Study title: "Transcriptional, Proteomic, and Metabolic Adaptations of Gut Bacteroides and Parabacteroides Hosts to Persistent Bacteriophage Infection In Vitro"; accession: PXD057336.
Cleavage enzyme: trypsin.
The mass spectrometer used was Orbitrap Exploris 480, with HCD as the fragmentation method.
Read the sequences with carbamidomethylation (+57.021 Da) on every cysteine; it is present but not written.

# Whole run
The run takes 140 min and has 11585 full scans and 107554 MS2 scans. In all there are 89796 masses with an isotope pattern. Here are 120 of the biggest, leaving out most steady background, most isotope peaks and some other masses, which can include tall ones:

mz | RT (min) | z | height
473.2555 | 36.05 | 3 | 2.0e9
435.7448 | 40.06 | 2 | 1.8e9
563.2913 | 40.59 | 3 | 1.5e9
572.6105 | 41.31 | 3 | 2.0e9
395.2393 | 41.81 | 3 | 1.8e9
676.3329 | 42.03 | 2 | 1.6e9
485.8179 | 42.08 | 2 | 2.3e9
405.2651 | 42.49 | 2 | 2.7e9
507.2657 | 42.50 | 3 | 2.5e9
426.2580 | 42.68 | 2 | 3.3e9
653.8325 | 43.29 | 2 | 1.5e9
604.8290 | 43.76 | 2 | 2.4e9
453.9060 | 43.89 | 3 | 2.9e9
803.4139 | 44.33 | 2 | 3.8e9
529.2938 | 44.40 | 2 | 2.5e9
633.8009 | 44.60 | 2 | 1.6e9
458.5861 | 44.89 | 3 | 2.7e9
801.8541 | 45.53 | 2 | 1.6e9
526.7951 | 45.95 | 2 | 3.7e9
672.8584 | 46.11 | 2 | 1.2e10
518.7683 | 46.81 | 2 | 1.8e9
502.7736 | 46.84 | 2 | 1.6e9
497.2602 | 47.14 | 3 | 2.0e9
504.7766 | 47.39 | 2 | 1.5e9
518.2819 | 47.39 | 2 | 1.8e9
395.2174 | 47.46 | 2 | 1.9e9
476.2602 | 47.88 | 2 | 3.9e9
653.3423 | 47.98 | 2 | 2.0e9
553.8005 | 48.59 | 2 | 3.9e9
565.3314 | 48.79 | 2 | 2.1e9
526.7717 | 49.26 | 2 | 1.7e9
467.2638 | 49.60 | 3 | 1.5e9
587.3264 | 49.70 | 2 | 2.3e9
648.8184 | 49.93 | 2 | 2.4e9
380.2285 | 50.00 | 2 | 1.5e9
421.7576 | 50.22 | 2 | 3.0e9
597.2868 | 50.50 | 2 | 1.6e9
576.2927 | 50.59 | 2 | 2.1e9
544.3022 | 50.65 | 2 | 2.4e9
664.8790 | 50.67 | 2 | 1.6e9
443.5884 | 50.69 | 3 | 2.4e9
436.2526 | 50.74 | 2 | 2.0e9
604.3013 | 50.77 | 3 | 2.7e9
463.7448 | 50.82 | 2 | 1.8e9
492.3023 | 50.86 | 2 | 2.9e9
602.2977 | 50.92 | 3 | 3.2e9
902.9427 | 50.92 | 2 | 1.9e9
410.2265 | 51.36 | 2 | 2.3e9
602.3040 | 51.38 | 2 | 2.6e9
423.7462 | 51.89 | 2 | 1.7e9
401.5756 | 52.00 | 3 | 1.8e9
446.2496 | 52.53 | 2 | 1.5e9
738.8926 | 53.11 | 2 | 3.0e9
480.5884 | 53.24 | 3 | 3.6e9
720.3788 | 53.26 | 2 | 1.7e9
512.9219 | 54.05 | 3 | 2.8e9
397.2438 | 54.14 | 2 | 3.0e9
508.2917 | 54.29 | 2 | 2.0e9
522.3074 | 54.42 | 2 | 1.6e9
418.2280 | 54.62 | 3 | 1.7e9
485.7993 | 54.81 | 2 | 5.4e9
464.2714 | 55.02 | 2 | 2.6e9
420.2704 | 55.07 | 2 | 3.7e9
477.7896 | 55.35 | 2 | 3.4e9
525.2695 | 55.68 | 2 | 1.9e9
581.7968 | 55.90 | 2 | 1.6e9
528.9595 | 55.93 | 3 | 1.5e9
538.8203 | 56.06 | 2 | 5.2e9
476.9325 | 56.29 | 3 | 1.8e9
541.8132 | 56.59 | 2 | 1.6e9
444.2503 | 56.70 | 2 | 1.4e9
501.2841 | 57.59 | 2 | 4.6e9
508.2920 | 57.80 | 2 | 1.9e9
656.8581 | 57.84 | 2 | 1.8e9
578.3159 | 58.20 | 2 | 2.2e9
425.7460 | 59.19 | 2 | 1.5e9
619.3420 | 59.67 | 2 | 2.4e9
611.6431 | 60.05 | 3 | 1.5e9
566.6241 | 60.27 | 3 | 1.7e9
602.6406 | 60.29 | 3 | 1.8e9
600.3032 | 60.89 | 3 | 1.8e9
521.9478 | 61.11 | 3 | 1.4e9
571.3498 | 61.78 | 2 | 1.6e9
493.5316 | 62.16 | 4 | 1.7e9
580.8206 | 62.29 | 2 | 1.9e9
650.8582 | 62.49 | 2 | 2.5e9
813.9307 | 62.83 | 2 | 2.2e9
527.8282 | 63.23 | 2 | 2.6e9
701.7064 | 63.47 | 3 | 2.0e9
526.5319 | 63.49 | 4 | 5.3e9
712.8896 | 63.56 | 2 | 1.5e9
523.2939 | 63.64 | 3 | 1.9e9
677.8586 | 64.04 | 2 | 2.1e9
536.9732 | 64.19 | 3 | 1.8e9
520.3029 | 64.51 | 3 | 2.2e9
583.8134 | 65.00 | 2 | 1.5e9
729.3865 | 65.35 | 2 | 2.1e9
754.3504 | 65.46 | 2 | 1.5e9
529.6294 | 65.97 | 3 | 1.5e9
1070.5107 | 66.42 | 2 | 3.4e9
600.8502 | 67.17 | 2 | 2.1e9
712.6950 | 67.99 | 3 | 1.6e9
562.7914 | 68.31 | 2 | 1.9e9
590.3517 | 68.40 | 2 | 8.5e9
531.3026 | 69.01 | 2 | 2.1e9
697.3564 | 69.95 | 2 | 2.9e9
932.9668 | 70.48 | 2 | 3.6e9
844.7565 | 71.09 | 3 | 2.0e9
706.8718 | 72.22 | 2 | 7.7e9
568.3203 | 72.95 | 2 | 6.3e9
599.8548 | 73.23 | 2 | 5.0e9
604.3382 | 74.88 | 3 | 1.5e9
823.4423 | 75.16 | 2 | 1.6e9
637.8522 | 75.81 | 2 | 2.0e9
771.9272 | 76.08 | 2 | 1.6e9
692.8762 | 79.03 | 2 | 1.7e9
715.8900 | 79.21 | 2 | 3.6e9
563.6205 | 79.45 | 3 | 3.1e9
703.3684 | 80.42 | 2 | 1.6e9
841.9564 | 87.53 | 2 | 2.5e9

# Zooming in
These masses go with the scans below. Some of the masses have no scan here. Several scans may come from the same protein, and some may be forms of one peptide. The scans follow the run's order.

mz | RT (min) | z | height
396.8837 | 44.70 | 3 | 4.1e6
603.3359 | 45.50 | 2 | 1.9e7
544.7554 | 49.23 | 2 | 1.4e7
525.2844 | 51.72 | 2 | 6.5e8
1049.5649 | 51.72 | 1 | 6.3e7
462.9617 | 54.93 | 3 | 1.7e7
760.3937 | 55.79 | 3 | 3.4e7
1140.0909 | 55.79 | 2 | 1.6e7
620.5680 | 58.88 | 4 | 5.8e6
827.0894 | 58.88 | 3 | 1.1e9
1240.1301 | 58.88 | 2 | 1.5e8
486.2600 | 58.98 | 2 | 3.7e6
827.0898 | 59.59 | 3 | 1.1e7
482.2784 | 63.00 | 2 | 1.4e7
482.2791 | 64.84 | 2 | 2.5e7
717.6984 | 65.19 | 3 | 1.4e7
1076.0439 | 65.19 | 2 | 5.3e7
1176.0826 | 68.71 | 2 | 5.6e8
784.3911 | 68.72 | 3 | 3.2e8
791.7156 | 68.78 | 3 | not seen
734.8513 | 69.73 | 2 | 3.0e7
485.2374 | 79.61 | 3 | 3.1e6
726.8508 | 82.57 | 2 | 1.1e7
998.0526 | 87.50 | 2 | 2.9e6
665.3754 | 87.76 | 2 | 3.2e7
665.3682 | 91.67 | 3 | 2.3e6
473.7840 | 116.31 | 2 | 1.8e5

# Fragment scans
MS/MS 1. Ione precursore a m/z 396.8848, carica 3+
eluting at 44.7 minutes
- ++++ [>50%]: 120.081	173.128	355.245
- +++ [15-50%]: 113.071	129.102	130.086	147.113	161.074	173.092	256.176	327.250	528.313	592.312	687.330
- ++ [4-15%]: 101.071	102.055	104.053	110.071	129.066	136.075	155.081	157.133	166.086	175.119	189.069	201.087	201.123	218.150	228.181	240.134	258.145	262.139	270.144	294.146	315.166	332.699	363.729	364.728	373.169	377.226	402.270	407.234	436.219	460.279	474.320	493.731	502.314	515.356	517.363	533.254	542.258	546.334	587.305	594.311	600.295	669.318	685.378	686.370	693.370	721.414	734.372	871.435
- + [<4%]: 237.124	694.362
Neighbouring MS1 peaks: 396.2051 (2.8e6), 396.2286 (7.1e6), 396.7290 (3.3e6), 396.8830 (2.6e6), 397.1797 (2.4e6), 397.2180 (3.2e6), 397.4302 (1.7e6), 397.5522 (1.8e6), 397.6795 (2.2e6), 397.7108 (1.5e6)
Fragment assignments: y1 +K (147.113) | y2 +D (262.139) | y5 +N[Ammonia-loss]LQ (600.295) | y6 +S (687.330) | b2 +RV (256.176) | b3 +V (355.245) | b4 +F (502.314) | y1-H2O (129.102) | y1-NH3 (130.086) | y3-NH3 (373.169) | y6-H2O (669.318) | b2-NH3^2 (120.081) | a2 (228.181) | a3 (327.250) | a4 (474.320) | imm(Q) (101.071)
Match: RVVFSN[Ammonia-loss]LQDK 35%; else RVVFSNLQ[Ammonia-loss]DK 35%; else something else 30%
The site of the modification is ambiguous.

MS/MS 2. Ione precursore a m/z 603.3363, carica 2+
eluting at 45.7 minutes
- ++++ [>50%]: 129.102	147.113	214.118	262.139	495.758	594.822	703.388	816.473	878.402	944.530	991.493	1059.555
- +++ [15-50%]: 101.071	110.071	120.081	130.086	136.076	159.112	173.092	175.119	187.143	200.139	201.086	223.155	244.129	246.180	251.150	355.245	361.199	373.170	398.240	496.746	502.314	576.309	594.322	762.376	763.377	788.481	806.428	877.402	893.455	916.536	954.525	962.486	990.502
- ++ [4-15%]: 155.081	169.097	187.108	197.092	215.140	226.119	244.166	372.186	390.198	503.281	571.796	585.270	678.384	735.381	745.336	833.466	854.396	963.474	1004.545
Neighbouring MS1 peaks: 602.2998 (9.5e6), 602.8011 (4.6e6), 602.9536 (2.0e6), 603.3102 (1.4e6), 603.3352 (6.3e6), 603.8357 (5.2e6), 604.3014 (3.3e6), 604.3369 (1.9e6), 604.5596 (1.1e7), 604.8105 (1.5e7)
Fragment assignments: y1 +K (147.113) | y2 +D (262.139) | y3 +Q (390.198) | y4 +L (503.281) | b3 +RVV (355.245) | b4 +F (502.314) | b6 +SN (703.388) | b7 +L (816.473) | b8 +Q (944.530) | b9 +D (1059.555) | y1-H2O (129.102) | y1-NH3 (130.086) | y2-H2O (244.129) | y3-H2O (372.186) | y3-NH3 (373.170) | a7 (788.481) | a8 (916.536) | parent-NH3^2 (594.822) | imm(Q) (101.071) | imm(F) (120.081)
Match: RVVFSNLQDK 99%

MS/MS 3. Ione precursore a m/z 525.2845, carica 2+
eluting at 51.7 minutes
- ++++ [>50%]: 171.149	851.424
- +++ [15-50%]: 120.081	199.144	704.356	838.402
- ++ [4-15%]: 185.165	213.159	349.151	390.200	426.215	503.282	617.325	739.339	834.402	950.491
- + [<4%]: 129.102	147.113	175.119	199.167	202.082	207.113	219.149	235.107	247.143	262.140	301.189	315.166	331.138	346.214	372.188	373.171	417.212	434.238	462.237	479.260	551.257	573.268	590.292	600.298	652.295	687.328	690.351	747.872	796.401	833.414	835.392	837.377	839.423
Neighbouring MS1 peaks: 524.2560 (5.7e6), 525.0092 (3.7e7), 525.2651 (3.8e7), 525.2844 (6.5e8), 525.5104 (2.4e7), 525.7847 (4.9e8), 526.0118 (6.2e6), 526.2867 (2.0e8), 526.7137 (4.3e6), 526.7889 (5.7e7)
Compared with scan 2, the neutral mass is about 156.10 Da lighter. Shared peaks include that scan's y1, y2, y3 and y4. Moved by the same mass: that scan's b3 to 199.144 (b2 here), b4 to 346.214 (b3 here).
Fragment assignments: y1 +K (147.113) | y2 +D (262.140) | y3 +Q (390.200) | y4 +L (503.282) | y5 +N (617.325) | y6 +S (704.356) | y7 +F (851.424) | y7^2 (426.215) | y8 +V (950.491) | b2 +VV (199.144) | b3 +F (346.214) | y1-H2O (129.102) | y3-H2O (372.188) | y3-NH3 (373.171) | y5-NH3 (600.298) | y6-NH3 (687.328) | y7-H2O (833.414) | y7-NH3 (834.402) | y7-H2O^2 (417.212) | a2 (171.149) | internal SN (202.082) | internal FS-CO (207.113) | internal VF-CO (219.149) | internal FS (235.107) | internal VF (247.143) | internal SNL (315.166) | internal FSN-H2O (331.138) | internal FSN (349.151) | internal FSNL (462.237) | imm(F) (120.081)
Match: VVFSNLQDK 99%

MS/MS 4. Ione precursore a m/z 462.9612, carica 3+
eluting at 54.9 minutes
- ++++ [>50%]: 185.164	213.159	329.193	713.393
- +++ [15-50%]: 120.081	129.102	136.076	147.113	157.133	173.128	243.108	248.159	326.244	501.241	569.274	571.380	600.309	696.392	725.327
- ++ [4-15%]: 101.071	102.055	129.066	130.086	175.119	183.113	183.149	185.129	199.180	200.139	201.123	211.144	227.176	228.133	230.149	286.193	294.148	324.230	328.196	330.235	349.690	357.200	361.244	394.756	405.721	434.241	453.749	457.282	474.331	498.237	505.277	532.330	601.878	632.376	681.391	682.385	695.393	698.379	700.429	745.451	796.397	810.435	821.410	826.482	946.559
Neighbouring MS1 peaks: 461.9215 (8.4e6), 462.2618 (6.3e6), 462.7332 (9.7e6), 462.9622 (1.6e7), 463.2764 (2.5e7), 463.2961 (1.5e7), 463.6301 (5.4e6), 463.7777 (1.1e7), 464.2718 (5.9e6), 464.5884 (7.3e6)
Fragment assignments: y1 +K (147.113) | y2 +T (248.159) | y3 +I (361.244) | y4 +L (474.331) | y5 +P (571.380) | y5^2 (286.193) | y6 +E (700.429) | y8 +FV (946.559) | y10^2 +KK (601.878) | b2 +AL (185.129) | b8^2 (457.282) | y1-H2O (129.102) | y1-NH3 (130.086) | y2-H2O (230.149) | a2 (157.133) | imm(E) (102.055) | imm(F) (120.081)
Match: ALKKFVEPLITK 99%
Likely co-fragmented peptide: GANIAGFM[Oxidation]K (2+, m/z 462.73): b2 (129.066) | b3 (243.108) | y2 (294.148) | y4 (498.237) | y5 (569.274) | y7 (796.397)

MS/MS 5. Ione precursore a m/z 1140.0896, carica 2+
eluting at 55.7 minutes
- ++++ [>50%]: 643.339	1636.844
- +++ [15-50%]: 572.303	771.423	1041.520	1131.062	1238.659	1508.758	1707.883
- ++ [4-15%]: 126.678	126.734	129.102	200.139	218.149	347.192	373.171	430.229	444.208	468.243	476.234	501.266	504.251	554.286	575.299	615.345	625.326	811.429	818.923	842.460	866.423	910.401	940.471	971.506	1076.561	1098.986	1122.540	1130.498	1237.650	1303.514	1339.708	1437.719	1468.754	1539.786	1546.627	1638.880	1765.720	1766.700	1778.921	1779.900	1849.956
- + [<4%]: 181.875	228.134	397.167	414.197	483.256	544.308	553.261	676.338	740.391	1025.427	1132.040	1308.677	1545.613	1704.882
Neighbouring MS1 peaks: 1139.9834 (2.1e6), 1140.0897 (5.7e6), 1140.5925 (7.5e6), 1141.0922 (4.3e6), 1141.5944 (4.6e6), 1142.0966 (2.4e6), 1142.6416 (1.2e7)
Fragment assignments: y2 +AK (218.149) | y3 +E (347.192) | y4 +E (476.234) | y5 +V (575.299) | y7 +PV (771.423) | y8 +A (842.460) | y9 +E (971.506) | y12 +PVA (1238.659) | y13 +T (1339.708) | y14 +E (1468.754) | y15 +A (1539.786) | y16 +P (1636.844) | y16^2 (818.923) | y17 +A (1707.883) | y18 +A (1778.921) | y19 +A (1849.956) | b2 +KA (200.139) | b4 +TE (430.229) | b5 +A (501.266) | b6 +A (572.303) | b7 +A (643.339) | b8 +P (740.391) | b9 +A (811.429) | b10 +E (940.471) | b11 +T (1041.520) | b13 +PV (1237.650) | b14 +A (1308.677) | b15 +E (1437.719) | b16 +A (1508.758) | b18 +PV (1704.882) | y1-H2O (129.102) | b5-H2O (483.256) | b7-H2O (625.326) | a6 (544.308) | a7 (615.345) | internal ATEA (373.171) | internal PVAEA (468.243)
Match: KATEAAAPAETPVAEAPVVEEAK 99%

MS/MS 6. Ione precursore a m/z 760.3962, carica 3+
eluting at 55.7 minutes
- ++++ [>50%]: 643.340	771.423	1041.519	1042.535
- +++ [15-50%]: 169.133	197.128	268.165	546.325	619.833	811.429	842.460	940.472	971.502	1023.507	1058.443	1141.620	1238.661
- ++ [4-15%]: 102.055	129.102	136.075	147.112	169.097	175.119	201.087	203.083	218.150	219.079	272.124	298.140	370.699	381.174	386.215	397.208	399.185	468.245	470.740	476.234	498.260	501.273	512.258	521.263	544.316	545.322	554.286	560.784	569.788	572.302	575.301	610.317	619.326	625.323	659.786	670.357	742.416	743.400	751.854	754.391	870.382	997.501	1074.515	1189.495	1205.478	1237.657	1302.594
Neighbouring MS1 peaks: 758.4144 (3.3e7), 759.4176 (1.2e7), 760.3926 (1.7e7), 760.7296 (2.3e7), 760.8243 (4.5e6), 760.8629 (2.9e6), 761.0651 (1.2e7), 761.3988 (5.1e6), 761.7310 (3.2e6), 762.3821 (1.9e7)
Same neutral mass as scan 5, in a different charge state and at about the same time. The peaks in common include that scan's b11, y2, y4, y5, y7, y8, y9 and y12.
Fragment assignments: y1 +K (147.112) | y2 +A (218.150) | y4 +EE (476.234) | y5 +V (575.301) | y7 +PV (771.423) | y7^2 (386.215) | y8 +A (842.460) | y9 +E (971.502) | y10 +A (1042.535) | y12 +PV (1238.661) | y12^2 (619.833) | y13^2 +T (670.357) | b6 (572.302) | b7 +A (643.340) | b8^2 +P (370.699) | b9 +A (811.429) | b10 +E (940.472) | b10^2 (470.740) | b11 +T (1041.519) | b11^2 (521.263) | b12^2 +P (569.788) | b13^2 +V (619.326) | y1-H2O (129.102) | b11-H2O (1023.507) | b11-H2O^2 (512.258) | b12-H2O^2 (560.784) | b13-H2O^2 (610.317) | parent-H2O^3 (754.391) | internal AP (169.097) | internal PV-CO (169.133) | internal PV (197.128) | internal EA (201.087) | internal PVA (268.165) | internal EAA (272.124) | internal PAE (298.140) | internal PVAE (397.208) | internal PAET (399.185) | internal PVAEA (468.245) | internal PVVEEA (625.323) | imm(E) (102.055)
Match: KATEAAAPAETPVAEAPVVEEAK 99%

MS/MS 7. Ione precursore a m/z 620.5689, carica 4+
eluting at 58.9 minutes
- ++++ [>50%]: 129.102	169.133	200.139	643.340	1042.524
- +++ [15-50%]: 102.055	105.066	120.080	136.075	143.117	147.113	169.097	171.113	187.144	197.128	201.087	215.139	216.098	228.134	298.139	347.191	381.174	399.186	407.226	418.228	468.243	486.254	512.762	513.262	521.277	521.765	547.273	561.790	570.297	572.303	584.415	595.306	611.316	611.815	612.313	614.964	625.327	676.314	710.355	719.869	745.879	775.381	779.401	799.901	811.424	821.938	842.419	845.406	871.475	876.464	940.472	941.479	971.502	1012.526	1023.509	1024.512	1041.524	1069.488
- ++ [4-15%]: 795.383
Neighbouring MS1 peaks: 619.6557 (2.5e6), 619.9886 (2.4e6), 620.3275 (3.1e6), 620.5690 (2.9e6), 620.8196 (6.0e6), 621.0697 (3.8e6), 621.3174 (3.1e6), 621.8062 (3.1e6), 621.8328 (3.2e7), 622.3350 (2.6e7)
Compared with scan 6, the neutral mass is about 200.08 Da heavier. Shared peaks include scan 6's b6, b7, b9, b10 and b11. Moved by the same mass: scan 6's y1 to 347.191 (y3 here), y2 to 418.228 (y4 here), y4 to 676.314 (y6 here), y5 to 775.381 (y7 here), y7 to 971.502 (y9 here).
Fragment assignments: y3 +KAE (347.191) | y4 +A (418.228) | y5 +E (547.273) | y6 +E (676.314) | y7 +V (775.381) | y9 +PV (971.502) | y9^2 (486.254) | y14^2 (719.869) | b2 +KA (200.139) | b6 (572.303) | b7 +A (643.340) | b9 +PA (811.424) | b10 +E (940.472) | b11 +T (1041.524) | y2-H2O (201.087) | y10-NH3^2 (513.262) | b7-H2O (625.327) | b11-H2O (1023.509) | b15-H2O^2 (710.355) | b16-H2O^2 (745.879) | internal VA-CO (143.117) | internal AP (169.097) | internal PV-CO (169.133) | internal VA (171.113) | internal PV (197.128) | internal PAE (298.139) | internal PAET (399.186) | internal PVAEA (468.243) | internal PAETPV (595.306) | imm(E) (102.055) | b10 13C (941.479)
Match: KATEAAAPAETPVAEAPVVEEAKAE 99%

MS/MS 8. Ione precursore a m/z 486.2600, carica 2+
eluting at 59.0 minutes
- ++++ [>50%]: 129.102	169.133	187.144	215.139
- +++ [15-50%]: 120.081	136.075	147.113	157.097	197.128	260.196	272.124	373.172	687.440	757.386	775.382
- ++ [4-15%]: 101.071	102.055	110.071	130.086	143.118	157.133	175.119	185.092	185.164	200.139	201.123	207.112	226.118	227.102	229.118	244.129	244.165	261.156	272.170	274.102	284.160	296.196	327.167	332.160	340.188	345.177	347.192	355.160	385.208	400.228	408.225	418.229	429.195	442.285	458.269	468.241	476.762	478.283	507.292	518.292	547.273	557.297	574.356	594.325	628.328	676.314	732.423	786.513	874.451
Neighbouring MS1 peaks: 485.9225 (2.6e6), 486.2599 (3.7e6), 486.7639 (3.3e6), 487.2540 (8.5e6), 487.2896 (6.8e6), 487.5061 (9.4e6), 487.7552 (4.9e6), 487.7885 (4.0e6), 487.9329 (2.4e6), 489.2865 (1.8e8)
Fragment assignments: y1 +K (147.113) | y2 +N (261.156) | y3 +F (408.225) | y4 +V (507.292) | y5 +S (594.325) | y6 +Y (757.386) | b2 +TI (215.139) | y1-H2O (129.102) | y1-NH3 (130.086) | y2-NH3 (244.129) | b2-H2O (197.128) | a2 (187.144) | imm(F) (120.081) | imm(Y) (136.075)
Match: TIYSVFNK 90%

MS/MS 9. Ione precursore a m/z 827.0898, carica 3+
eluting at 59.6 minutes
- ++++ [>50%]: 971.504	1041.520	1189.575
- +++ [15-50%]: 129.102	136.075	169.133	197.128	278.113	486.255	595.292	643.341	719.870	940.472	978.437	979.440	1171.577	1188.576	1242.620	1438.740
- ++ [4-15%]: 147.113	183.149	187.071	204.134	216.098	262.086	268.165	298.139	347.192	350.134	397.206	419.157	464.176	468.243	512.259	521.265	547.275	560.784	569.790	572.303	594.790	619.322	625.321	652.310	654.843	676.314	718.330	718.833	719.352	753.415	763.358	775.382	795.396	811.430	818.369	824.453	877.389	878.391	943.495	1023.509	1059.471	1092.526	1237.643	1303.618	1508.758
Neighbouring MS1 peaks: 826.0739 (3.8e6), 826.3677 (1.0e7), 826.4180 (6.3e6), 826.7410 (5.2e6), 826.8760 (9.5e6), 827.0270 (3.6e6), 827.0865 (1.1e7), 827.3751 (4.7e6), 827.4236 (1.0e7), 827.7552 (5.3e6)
Same neutral mass as scan 7, at another charge. The peaks in common include scan 7's b11, y3, y5, y6, y7, y9, y9^2 and y14^2.
Fragment assignments: y3 +KAE (347.192) | y5 +EA (547.275) | y6 +E (676.314) | y7 +V (775.382) | y9 +PV (971.504) | y9^2 (486.255) | y11 +EA (1171.577) | y12 +A (1242.620) | y14 +PV (1438.740) | y14^2 (719.870) | b6 (572.303) | b7 +A (643.341) | b9 +PA (811.430) | b10 +E (940.472) | b11 +T (1041.520) | b11^2 (521.265) | b12^2 +P (569.790) | b13 +V (1237.643) | b13^2 (619.322) | b14^2 +A (654.843) | b16 +EA (1508.758) | b11-H2O (1023.509) | b11-H2O^2 (512.259) | b12-H2O^2 (560.784) | internal PV-CO (169.133) | internal PV (197.128) | internal PVA (268.165) | internal PAE (298.139) | internal PVAE (397.206) | internal PVAEA (468.243) | internal PVVEEA (625.321)
Match: KATEAAAPAETPVAEAPVVEEAKAE 99%
Likely co-fragmented peptide: GEYNPITDNDSELGK (2+, m/z 826.37): y1 (147.113) | b2 (187.071) | y2 (204.134) | b3 (350.134) | b4 (464.176) | y8 (877.389) | y9 (978.437) | y11 (1188.576)

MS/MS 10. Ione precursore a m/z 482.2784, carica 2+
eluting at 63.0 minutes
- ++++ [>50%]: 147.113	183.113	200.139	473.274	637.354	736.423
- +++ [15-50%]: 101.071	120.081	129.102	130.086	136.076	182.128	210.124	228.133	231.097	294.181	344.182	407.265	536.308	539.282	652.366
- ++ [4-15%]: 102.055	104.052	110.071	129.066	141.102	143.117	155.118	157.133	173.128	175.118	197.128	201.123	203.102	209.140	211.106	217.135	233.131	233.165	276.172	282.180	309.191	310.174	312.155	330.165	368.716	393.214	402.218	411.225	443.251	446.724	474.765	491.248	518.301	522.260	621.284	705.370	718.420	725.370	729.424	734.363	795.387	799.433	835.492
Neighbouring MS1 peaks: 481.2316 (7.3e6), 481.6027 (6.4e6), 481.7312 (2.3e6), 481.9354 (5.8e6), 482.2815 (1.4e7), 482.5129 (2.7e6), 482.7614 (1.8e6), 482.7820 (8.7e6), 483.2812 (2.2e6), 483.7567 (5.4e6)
Fragment assignments: y1 +K (147.113) | y2 +F (294.181) | y3 +L (407.265) | y4 +E (536.308) | y5 +T (637.354) | y6 +V (736.423) | y6^2 (368.716) | y7 +V (835.492) | b2 +QV (228.133) | y1-H2O (129.102) | y1-NH3 (130.086) | y2-H2O (276.172) | y4-H2O (518.301) | b2-H2O (210.124) | b2-NH3 (211.106) | b3-H2O (309.191) | b3-NH3 (310.174) | b4-NH3 (411.225) | b5-H2O (539.282) | b6-H2O (652.366) | b7-H2O (799.433) | a1 (101.071) | a2 (200.139) | parent-H2O^2 (473.274) | internal VT-CO (173.128) | internal VT-H2O (183.113) | internal VT (201.123) | internal TE-CO (203.102) | internal TE (231.097) | internal VTE-H2O (312.155) | internal VTE (330.165) | internal TEL (344.182) | internal VTEL (443.251) | internal TELF (491.248) | imm(E) (102.055) | imm(F) (120.081)
Match: QVVTELFK 99%

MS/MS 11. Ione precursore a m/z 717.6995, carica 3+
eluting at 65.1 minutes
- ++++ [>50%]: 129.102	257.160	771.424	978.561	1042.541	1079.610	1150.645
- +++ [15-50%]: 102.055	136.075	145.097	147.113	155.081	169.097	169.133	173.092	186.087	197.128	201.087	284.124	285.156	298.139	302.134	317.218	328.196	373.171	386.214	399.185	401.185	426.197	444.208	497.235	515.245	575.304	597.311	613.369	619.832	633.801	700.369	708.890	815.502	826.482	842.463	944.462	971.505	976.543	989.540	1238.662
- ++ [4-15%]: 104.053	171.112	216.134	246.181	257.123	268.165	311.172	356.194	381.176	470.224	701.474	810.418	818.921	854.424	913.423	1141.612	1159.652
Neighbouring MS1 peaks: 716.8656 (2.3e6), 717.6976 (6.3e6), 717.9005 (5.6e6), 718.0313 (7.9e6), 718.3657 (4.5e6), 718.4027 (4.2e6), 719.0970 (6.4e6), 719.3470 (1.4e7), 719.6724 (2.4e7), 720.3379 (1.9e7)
Compared with scan 5, this peptide measures about 128.09 Da lighter. The peaks in common include scan 5's y5, y7, y8, y9, y12 and y16^2. Moved by the same mass: that scan's b4 to 302.134 (b3 here), b5 to 373.171 (b4 here), b6 to 444.208 (b5 here), b7 to 515.245 (b6 here), b11 to 913.423 (b10 here).
Fragment assignments: y1 +K (147.113) | y5 (575.304) | y7 +PV (771.424) | y7^2 (386.214) | y8 +A (842.463) | y9 +E (971.505) | y10 +A (1042.541) | y11 +V (1141.612) | y12 +P (1238.662) | y12^2 (619.832) | y16^2 (818.921) | b2 +AT (173.092) | b3 +E (302.134) | b4 +A (373.171) | b5 +A (444.208) | b6 +A (515.245) | b10 (913.423) | y1-H2O (129.102) | y16-NH3^2 (810.418) | b2-H2O (155.081) | b3-H2O (284.124) | b5-H2O (426.197) | b6-H2O (497.235) | a2 (145.097) | internal PVA (268.165) | internal PAE (298.139) | internal AAAP (311.172) | internal PAET (399.185) | imm(E) (102.055)
Match: ATEAAAPAETPVAEAPVVEEAK 99%
Likely co-fragmented peptide: AGGVATYNATLVAVK (2+, m/z 717.90): b3 (186.087) | y2 (246.181) | b4 (285.156) | y3 (317.218) | b5 (356.194) | y8 (815.502) | y9 (978.561) | y10 (1079.610) | y11 (1150.645)

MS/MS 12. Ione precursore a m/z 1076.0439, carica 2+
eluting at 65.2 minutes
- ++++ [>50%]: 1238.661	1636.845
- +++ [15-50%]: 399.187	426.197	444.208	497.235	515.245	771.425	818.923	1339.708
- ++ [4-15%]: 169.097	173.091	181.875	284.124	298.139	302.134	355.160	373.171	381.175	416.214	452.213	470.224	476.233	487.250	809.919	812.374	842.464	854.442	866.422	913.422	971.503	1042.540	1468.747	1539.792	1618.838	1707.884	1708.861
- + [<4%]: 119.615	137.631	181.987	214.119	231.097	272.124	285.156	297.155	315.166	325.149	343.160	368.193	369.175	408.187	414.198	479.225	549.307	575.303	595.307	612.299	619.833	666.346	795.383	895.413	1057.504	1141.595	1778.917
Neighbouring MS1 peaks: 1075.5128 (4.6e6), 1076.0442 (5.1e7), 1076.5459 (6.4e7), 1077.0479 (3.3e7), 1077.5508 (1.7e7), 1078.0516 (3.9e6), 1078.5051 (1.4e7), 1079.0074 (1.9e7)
The same neutral mass as scan 11, in a different charge state and at about the same time. Shared peaks include scan 11's y7, y8, y9, y10, y11, y12, y12^2 and y16^2.
Fragment assignments: y4 (476.233) | y5 +V (575.303) | y7 +PV (771.425) | y8 +A (842.464) | y9 +E (971.503) | y10 +A (1042.540) | y11 +V (1141.595) | y12 +P (1238.661) | y12^2 (619.833) | y13 +T (1339.708) | y14 +E (1468.747) | y15 +A (1539.792) | y16 +P (1636.845) | y16^2 (818.923) | y17 +A (1707.884) | y17^2 (854.442) | y18 +A (1778.917) | b2 +AT (173.091) | b3 +E (302.134) | b4 +A (373.171) | b5 +A (444.208) | b6 +A (515.245) | b7 +P (612.299) | b9 +AE (812.374) | b10 +T (913.422) | y16-H2O (1618.838) | y16-H2O^2 (809.919) | b3-H2O (284.124) | b4-H2O (355.160) | b5-H2O (426.197) | b6-H2O (497.235) | b10-H2O (895.413) | a5 (416.214) | a6 (487.250) | internal AP (169.097) | internal AAA (214.119) | internal TE (231.097) | internal EAA (272.124) | internal PAE (298.139) | internal EAAA (343.160) | internal APAE (369.175) | internal PAET (399.187) | internal PAETPV (595.307)
Match: ATEAAAPAETPVAEAPVVEEAK 99%

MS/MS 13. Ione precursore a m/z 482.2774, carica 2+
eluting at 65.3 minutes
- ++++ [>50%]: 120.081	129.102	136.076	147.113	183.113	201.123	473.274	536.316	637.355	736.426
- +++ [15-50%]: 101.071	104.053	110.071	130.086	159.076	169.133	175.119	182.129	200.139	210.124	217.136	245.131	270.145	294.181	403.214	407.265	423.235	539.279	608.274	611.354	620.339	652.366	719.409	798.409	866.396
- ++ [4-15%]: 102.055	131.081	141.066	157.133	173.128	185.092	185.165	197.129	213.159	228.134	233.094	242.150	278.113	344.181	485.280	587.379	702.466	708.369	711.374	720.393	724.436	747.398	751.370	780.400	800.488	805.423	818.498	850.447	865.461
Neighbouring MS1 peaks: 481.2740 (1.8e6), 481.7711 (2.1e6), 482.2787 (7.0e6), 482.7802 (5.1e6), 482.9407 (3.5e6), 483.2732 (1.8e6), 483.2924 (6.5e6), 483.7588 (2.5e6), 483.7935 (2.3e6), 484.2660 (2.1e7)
Same precursor as scan 10, but 2 min later. The peaks in common include scan 10's b2, y1, y2, y3, y5 and y6.
Fragment assignments: y1 +K (147.113) | y2 +F (294.181) | y3 +L (407.265) | y5 +TE (637.355) | y6 +V (736.426) | b2 +QV (228.134) | y1-H2O (129.102) | y1-NH3 (130.086) | b2-H2O (210.124) | b5-H2O (539.279) | b6-H2O (652.366) | a1 (101.071) | a2 (200.139) | parent-H2O^2 (473.274) | internal VT-CO (173.128) | internal VT-H2O (183.113) | internal VT (201.123) | internal TEL (344.181) | imm(E) (102.055) | imm(F) (120.081)
Match: QVVTELFK 99%
Likely co-fragmented peptide: TNRIPESIITFR (3+, m/z 482.94): y1 (175.119) | y3 (423.235) | b4 (485.280) | y4 (536.316) | b6 (711.374) | b7 (798.409)

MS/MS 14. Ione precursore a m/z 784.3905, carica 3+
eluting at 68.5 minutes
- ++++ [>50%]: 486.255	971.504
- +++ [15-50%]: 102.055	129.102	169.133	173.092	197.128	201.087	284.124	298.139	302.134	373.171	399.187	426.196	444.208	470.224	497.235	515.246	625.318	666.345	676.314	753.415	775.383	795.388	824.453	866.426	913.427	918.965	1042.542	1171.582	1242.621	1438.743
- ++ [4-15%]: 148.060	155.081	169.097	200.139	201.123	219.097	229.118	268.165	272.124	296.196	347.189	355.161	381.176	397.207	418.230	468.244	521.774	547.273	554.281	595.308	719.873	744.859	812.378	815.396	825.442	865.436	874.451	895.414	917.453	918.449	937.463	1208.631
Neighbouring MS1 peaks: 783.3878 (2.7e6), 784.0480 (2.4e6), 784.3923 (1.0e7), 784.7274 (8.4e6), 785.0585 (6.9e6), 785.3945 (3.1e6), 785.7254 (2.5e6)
Compared with scan 7, this peptide measures about 128.10 Da lighter. The peaks in common include scan 7's y3, y4, y5, y6, y7, y9, y9^2 and y14^2. Shifted by that mass: scan 7's b6 to 444.208 (b5 here), b7 to 515.246 (b6 here), b10 to 812.378 (b9 here), b11 to 913.427 (b10 here).
Fragment assignments: y1 +E (148.060) | y2 +A (219.097) | y3 +K (347.189) | y4 +A (418.230) | y5 +E (547.273) | y6 +E (676.314) | y7 +V (775.383) | y8 +V (874.451) | y9 +P (971.504) | y9^2 (486.255) | y10 +A (1042.542) | y10^2 (521.774) | y11 +E (1171.582) | y12 +A (1242.621) | y14 +PV (1438.743) | y14^2 (719.873) | y18^2 (918.965) | b2 +AT (173.092) | b3 +E (302.134) | b4 +A (373.171) | b5 +A (444.208) | b6 +A (515.246) | b9 +PAE (812.378) | b10 +T (913.427) | y2-H2O (201.087) | b2-H2O (155.081) | b3-H2O (284.124) | b4-H2O (355.161) | b5-H2O (426.196) | b6-H2O (497.235) | b10-H2O (895.414) | internal AP (169.097) | internal PV-CO (169.133) | internal PV (197.128) | internal AK (200.139) | internal VE-CO (201.123) | internal VE (229.118) | internal PVA (268.165) | internal EAA (272.124) | internal PVV (296.196) | internal PAE (298.139) | internal PVAE (397.207) | internal PAET (399.187) | internal PVAEA (468.244) | internal PVVEE (554.281) | internal PAETPV (595.308) | internal PVVEEA (625.318) | imm(E) (102.055)
Match: ATEAAAPAETPVAEAPVVEEAKAE 99%

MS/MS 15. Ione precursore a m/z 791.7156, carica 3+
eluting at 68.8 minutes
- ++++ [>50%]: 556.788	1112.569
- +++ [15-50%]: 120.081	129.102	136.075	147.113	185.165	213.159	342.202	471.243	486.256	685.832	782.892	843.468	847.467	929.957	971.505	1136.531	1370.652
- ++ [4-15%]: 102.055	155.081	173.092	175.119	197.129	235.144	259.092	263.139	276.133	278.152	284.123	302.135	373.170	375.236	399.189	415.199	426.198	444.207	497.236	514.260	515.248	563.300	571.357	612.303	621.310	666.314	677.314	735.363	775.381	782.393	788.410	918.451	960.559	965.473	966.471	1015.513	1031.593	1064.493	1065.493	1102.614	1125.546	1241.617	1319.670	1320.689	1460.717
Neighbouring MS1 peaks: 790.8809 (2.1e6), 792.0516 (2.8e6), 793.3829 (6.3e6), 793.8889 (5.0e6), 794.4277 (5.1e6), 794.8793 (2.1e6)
Fragment assignments: y7 (775.381) | y9 +PV (971.505) | y9^2 (486.256) | y14 (1460.717) | y18^2 (929.957) | y19^2 +A (965.473) | b2 +AT (173.092) | b3 +E (302.135) | b4 +A (373.170) | b5 +A (444.207) | b6 +A (515.248) | b7 +P (612.303) | b2-H2O (155.081) | b3-H2O (284.123) | b5-H2O (426.198) | b6-H2O (497.236) | internal PAET (399.189) | imm(E) (102.055)
Match: ATEAAAPAETPVAEAPVVEEAKAE and a sodium ion in place of a proton (+21.982 Da), position not fixed by the fragments 40%; else something else 60%

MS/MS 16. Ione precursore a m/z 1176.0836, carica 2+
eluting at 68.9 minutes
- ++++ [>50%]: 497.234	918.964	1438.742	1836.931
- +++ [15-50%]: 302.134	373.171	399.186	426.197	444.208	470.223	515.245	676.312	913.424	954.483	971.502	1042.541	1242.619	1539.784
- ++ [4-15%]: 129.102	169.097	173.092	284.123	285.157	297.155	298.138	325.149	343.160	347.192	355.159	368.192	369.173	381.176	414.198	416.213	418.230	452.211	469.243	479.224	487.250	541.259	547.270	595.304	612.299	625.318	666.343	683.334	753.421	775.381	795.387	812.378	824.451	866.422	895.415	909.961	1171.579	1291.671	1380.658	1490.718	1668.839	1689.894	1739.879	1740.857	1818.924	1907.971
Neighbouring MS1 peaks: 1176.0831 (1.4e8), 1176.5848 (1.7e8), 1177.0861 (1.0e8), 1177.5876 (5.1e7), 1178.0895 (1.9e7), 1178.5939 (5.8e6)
Same neutral mass as scan 14, at another charge and at about the same time. Recurring here: scan 14's y6, y7, y9, y10, y11, y12, y14 and y18^2.
Fragment assignments: y3 +KAE (347.192) | y4 +A (418.230) | y5 +E (547.270) | y6 +E (676.312) | y7 +V (775.381) | y9 +PV (971.502) | y10 +A (1042.541) | y11 +E (1171.579) | y12 +A (1242.619) | y14 +PV (1438.742) | y15 +T (1539.784) | y16 +E (1668.839) | y17 +A (1739.879) | y18 +P (1836.931) | y18^2 (918.964) | y19 +A (1907.971) | y19^2 (954.483) | b2 +AT (173.092) | b3 +E (302.134) | b4 +A (373.171) | b5 +A (444.208) | b6 +A (515.245) | b7 +P (612.299) | b8 +A (683.334) | b9 +E (812.378) | b10 +T (913.424) | b15 (1380.658) | y18-H2O (1818.924) | y18-H2O^2 (909.961) | b3-H2O (284.123) | b4-H2O (355.159) | b5-H2O (426.197) | b6-H2O (497.234) | b10-H2O (895.415) | a5 (416.213) | a6 (487.250) | internal AP (169.097) | internal PAE (298.138) | internal EAAA (343.160) | internal APAE (369.173) | internal PAET (399.186) | internal PAETPV (595.304) | internal PVVEEA (625.318)
Match: ATEAAAPAETPVAEAPVVEEAKAE 99%

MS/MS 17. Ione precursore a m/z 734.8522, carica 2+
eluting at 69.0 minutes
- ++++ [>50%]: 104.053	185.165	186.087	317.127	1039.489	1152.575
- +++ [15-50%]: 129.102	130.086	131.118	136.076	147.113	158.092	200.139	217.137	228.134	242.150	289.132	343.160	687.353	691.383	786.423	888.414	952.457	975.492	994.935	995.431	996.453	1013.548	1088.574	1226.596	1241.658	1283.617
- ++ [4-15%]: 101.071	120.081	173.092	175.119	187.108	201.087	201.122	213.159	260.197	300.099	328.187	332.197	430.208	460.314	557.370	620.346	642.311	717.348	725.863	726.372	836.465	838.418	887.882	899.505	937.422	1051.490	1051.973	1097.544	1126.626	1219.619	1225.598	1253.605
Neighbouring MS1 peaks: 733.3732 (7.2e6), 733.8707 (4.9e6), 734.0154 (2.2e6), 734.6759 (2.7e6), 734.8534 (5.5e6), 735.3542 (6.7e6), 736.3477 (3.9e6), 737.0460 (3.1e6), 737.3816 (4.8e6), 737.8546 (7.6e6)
Fragment assignments: y1 +K (147.113) | y2 +I (260.197) | y4 +SL (460.314) | y5 +C (620.346) | y6 +A (691.383) | y7 +M[Oxidation] (838.418) | y8 +N (952.457) | y9 +S (1039.489) | y10 +L (1152.575) | y11 +M (1283.617) | y11^2 (642.311) | b2 +NA (186.087) | b3 +M (317.127) | b4 +L (430.208) | y1-H2O (129.102) | y1-NH3 (130.086) | y9-CH4SO (975.492) | y10-CH4SO (1088.574) | y11-CH4SO (1219.619) | b3-NH3 (300.099) | a2 (158.092) | a3 (289.132) | internal LS (201.122) | imm(M) (104.053)
Match: NAMLSNM[Oxidation]ACSLIK 99%

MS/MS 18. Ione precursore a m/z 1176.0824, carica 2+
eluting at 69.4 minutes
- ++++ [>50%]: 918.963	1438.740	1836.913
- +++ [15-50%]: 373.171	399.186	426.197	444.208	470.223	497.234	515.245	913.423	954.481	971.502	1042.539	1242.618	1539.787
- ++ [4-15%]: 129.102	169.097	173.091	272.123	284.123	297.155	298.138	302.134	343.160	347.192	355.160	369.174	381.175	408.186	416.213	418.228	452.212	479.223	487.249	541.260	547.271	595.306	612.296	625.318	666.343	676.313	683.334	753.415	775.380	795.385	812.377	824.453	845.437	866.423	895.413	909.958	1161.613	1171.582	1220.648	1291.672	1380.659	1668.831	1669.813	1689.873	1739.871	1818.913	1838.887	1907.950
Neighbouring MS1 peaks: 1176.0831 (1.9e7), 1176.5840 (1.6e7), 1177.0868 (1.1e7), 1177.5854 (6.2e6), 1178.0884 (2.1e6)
The same neutral mass as scan 14, in a different charge state. The peaks in common include scan 14's y6, y7, y9, y10, y11, y12, y14 and y18^2.
Fragment assignments: y3 +KAE (347.192) | y4 +A (418.228) | y5 +E (547.271) | y6 +E (676.313) | y7 +V (775.380) | y9 +PV (971.502) | y10 +A (1042.539) | y11 +E (1171.582) | y12 +A (1242.618) | y14 +PV (1438.740) | y15 +T (1539.787) | y16 +E (1668.831) | y17 +A (1739.871) | y18 +P (1836.913) | y18^2 (918.963) | y19 +A (1907.950) | y19^2 (954.481) | b2 +AT (173.091) | b3 +E (302.134) | b4 +A (373.171) | b5 +A (444.208) | b6 +A (515.245) | b7 +P (612.296) | b8 +A (683.334) | b9 +E (812.377) | b10 +T (913.423) | b15 (1380.659) | y18-H2O (1818.913) | y18-H2O^2 (909.958) | b3-H2O (284.123) | b4-H2O (355.160) | b5-H2O (426.197) | b6-H2O (497.234) | b10-H2O (895.413) | a5 (416.213) | a6 (487.249) | internal AP (169.097) | internal EAA (272.123) | internal PAE (298.138) | internal EAAA (343.160) | internal APAE (369.174) | internal PAET (399.186) | internal PAETPV (595.306) | internal PVVEEA (625.318)
Match: ATEAAAPAETPVAEAPVVEEAKAE 99%

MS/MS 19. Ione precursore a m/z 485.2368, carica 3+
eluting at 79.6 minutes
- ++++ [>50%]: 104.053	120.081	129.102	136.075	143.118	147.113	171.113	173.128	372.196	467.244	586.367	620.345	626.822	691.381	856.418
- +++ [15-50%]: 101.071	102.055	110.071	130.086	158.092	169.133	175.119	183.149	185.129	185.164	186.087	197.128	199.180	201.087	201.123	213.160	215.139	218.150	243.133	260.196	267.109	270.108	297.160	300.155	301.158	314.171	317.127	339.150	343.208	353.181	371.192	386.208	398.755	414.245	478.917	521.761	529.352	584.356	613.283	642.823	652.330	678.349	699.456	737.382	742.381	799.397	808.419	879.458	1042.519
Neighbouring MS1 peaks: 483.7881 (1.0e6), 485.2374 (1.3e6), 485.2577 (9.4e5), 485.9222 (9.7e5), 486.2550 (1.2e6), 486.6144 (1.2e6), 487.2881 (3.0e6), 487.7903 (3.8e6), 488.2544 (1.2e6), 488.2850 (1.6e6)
Fragment assignments: y1 +K (147.113) | y2 +I (260.196) | y5 +CSL (620.345) | y6 +A (691.381) | b2 +NA (186.087) | b3 +M (317.127) | y1-H2O (129.102) | y1-NH3 (130.086) | a2 (158.092) | imm(M) (104.053)
Match: NAMLSNMACSLIK at M+1 85%; else NAMLSN[Deamidated]MACSLIK 5%
The 1 Da shift has two readings: isotope or deamidation.

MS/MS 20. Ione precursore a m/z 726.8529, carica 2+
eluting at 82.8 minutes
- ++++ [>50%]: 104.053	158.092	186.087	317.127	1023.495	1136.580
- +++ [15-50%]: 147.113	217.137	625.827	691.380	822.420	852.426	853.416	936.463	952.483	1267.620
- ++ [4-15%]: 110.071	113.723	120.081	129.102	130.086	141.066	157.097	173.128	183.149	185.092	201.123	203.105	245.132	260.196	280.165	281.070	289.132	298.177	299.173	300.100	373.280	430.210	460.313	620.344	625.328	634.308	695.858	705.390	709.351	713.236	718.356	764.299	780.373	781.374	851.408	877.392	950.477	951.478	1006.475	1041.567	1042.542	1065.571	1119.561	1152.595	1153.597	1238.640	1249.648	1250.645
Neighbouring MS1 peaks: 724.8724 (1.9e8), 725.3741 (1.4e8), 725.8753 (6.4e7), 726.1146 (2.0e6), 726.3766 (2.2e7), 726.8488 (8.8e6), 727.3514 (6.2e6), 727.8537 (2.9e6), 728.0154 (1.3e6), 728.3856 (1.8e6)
Compared with scan 17, this peptide measures about 16.00 Da lighter. Recurring here: scan 17's b2, b3, b4, y1, y2, y4, y5 and y6. Moved by the same mass: that scan's y7 to 822.420, y8 to 936.463, y9 to 1023.495, y10 to 1136.580, y11 to 1267.620.
Fragment assignments: y1 +K (147.113) | y2 +I (260.196) | y3 +L (373.280) | y4 +S (460.313) | y5 +C (620.344) | y6 +A (691.380) | y7 +M (822.420) | y8 +N (936.463) | y9 +S (1023.495) | y10 +L (1136.580) | y11 +M (1267.620) | y11^2 (634.308) | b2 +NA (186.087) | b3 +M (317.127) | b4 +L (430.210) | y1-H2O (129.102) | y1-NH3 (130.086) | y9-NH3 (1006.475) | y10-NH3 (1119.561) | b3-NH3 (300.100) | a2 (158.092) | a3 (289.132) | internal LS-CO (173.128) | internal LS (201.123) | internal ML-CO (217.137) | internal ML (245.132) | imm(M) (104.053)
Match: NAMLSNMACSLIK 99%

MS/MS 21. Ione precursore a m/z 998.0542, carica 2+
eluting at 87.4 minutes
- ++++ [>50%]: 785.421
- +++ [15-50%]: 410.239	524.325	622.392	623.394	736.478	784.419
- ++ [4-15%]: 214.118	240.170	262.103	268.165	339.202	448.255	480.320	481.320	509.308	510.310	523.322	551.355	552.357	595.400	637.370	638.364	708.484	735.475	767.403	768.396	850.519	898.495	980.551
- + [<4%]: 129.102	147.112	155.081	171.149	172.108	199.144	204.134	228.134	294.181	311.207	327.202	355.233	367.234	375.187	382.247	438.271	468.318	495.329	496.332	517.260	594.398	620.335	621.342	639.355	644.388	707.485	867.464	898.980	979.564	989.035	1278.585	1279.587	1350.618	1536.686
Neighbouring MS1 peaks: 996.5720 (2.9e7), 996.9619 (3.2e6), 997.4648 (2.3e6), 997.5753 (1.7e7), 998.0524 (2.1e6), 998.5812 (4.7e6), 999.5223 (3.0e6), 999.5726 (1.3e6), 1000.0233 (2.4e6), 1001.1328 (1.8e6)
Fragment assignments: no ion series assigned
Match: none found

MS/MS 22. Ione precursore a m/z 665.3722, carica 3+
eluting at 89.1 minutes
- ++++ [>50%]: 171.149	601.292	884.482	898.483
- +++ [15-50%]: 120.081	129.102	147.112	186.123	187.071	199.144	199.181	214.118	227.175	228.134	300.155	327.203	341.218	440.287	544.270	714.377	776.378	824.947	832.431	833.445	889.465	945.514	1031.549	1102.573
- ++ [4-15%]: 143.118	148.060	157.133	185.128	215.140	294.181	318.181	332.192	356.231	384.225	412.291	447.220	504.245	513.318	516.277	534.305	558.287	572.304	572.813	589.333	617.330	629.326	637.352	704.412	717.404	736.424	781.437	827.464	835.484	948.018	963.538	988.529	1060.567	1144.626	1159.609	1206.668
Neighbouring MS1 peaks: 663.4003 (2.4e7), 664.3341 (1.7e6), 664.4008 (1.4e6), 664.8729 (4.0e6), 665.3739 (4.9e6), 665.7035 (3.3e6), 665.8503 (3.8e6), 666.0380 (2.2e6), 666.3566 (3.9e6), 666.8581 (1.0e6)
Relative to scan 3, this peptide measures about 944.54 Da heavier. The peaks in common include scan 3's b2 and y1. Shifted by that mass, divided by the ion's charge: that scan's y2 to 1206.668 (y10 here), y7^2 to 898.483 (y15^2 here).
Fragment assignments: y1 +K (147.112) | y2 +F (294.181) | y5 +TEL (637.352) | y6 +V (736.424) | y7 +V (835.484) | y8 +Q (963.538) | y10 +DK (1206.668) | y13^2 +NLQ (781.437) | y14^2 +S (824.947) | y15^2 +F (898.483) | y16^2 +V (948.018) | b2 +VV (199.144) | b9 (1031.549) | b9^2 (516.277) | b10 +Q (1159.609) | y1-H2O (129.102) | y15-H2O^2 (889.465) | a2 (171.149) | internal QVV (327.203) | internal KQV (356.231) | imm(F) (120.081)
Match: VVFSNLQDKQVVTELFK 99%
Likely co-fragmented peptide: GEIFGLIGPDGAGK (2+, m/z 665.85): b2 (187.071) | b3 (300.155) | y4 (332.192) | b4 (447.220) | b5 (504.245) | y6 (544.270) | y7 (601.292) | b6 (617.330) | y8 (714.377) | y9 (827.464) | b9 (884.482) | y12 (1144.626)

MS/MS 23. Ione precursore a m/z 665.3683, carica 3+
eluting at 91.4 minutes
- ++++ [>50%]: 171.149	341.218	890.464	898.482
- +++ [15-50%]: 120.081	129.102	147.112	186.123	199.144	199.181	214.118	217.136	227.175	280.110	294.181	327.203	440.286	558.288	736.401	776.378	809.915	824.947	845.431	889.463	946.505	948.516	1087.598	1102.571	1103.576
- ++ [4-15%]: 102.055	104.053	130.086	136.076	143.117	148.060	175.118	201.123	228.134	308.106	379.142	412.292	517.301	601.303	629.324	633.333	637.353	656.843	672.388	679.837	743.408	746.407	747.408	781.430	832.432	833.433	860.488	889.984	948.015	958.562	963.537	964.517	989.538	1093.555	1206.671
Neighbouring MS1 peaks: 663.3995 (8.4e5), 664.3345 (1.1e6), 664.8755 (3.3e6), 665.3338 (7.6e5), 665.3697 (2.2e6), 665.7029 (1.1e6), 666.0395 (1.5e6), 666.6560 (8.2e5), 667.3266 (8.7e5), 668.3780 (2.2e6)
The same precursor as scan 22, but 2 min later. The peaks in common include that scan's y1, y2, y5, y10, y13^2, y14^2, y15^2 and y16^2.
Fragment assignments: y1 +K (147.112) | y2 +F (294.181) | y5 +TEL (637.353) | y10 (1206.671) | y13^2 +NLQ (781.430) | y14^2 +S (824.947) | y15^2 +F (898.482) | y16^2 +V (948.015) | b2 +VV (199.144) | y1-H2O (129.102) | y1-NH3 (130.086) | a2 (171.149) | internal QVV (327.203) | imm(E) (102.055) | imm(F) (120.081) | y16^2 13C (948.516)
Match: VVFSNLQDKQVVTELFK 99%
Likely co-fragmented peptide: IINVLGSDGKLAE (2+, m/z 664.87): y1 (148.060) | b2 (227.175) | b3 (341.218) | b4 (440.286) | y5 (517.301) | y8 (776.378) | y9 (889.463) | y11 (1102.571)

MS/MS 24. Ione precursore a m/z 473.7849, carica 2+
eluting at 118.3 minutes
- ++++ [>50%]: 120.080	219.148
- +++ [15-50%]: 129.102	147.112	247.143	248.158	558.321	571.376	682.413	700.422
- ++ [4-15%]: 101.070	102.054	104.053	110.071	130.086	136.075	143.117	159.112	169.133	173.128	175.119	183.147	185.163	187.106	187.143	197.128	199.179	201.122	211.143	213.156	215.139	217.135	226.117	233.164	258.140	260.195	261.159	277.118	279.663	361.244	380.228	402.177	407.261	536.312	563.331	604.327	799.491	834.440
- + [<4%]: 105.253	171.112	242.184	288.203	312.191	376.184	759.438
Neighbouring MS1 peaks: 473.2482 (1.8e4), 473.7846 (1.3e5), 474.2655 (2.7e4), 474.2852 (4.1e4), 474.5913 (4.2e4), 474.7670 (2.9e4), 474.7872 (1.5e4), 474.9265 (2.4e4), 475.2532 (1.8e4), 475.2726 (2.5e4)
Compared with scan 4, this peptide measures about 440.31 Da lighter. The peaks in common include scan 4's y1, y2, y3, y5 and y6.
Fragment assignments: y1 +K (147.112) | y2 +T (248.158) | y3 +I (361.244) | y5 +PL (571.376) | y6 +E (700.422) | y7 +V (799.491) | b2 +FV (247.143) | b3 +E (376.184) | y1-H2O (129.102) | y1-NH3 (130.086) | y6-H2O (682.413) | a2 (219.148) | internal PL-CO (183.147) | internal IT-CO (187.143) | internal IT-H2O (197.128) | internal PL (211.143) | internal IT (215.139) | imm(E) (102.054) | imm(F) (120.080)
Match: FVEPLITK 99%

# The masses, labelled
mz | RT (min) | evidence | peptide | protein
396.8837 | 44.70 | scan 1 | RVVFSN[Ammonia-loss]LQDK (only a guess) | rplQ, if the peptide is right
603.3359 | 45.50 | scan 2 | RVVFSNLQDK | rplQ
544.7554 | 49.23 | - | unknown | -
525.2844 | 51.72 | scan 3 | VVFSNLQDK | rplQ
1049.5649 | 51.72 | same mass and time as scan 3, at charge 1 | VVFSNLQDK | rplQ
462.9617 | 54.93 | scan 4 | ALKKFVEPLITK | rplQ
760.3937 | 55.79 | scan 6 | KATEAAAPAETPVAEAPVVEEAK | rplQ
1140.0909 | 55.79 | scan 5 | KATEAAAPAETPVAEAPVVEEAK | rplQ
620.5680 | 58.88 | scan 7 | KATEAAAPAETPVAEAPVVEEAKAE | rplQ
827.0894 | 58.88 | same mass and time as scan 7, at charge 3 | KATEAAAPAETPVAEAPVVEEAKAE | rplQ
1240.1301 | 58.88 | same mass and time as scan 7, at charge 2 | KATEAAAPAETPVAEAPVVEEAKAE | rplQ
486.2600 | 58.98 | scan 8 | TIYSVFNK | -
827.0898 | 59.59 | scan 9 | KATEAAAPAETPVAEAPVVEEAKAE | rplQ
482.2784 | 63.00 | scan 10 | QVVTELFK | rplQ
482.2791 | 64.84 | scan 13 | QVVTELFK | rplQ
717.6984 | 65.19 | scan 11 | ATEAAAPAETPVAEAPVVEEAK | rplQ
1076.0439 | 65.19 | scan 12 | ATEAAAPAETPVAEAPVVEEAK | rplQ
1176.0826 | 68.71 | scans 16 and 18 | ATEAAAPAETPVAEAPVVEEAKAE | rplQ
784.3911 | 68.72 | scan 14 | ATEAAAPAETPVAEAPVVEEAKAE | rplQ
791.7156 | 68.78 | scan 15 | ATEAAAPAETPVAEAPVVEEAKAE plus a sodium ion in place of a proton (+21.982 Da), site not determined (only a guess) | rplQ, if the peptide is right
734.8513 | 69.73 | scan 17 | NAMLSNM[Oxidation]ACSLIK | rplQ
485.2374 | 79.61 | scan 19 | NAMLSNMACSLIK at M+1 | rplQ
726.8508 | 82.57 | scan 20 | NAMLSNMACSLIK | rplQ
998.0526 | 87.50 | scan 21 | unknown | -
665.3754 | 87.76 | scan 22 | VVFSNLQDKQVVTELFK | rplQ
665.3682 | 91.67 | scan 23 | VVFSNLQDKQVVTELFK | rplQ
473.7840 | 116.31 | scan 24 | FVEPLITK | rplQ

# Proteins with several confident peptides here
- Scans 2, 3, 4, 5, 6, 7, 9, 10, 11, 12, 13, 14, 16, 17, 18, 19, 20, 22, 23 and 24: 11 peptides of Large ribosomal subunit protein bL17 (rplQ, A0A415N3D0, Bacteroides intestinalis). These scans cover residues 18-30, 43-54, 64-81 and 139-163 of its 163 residues. Scans 1 and 15 may belong here too.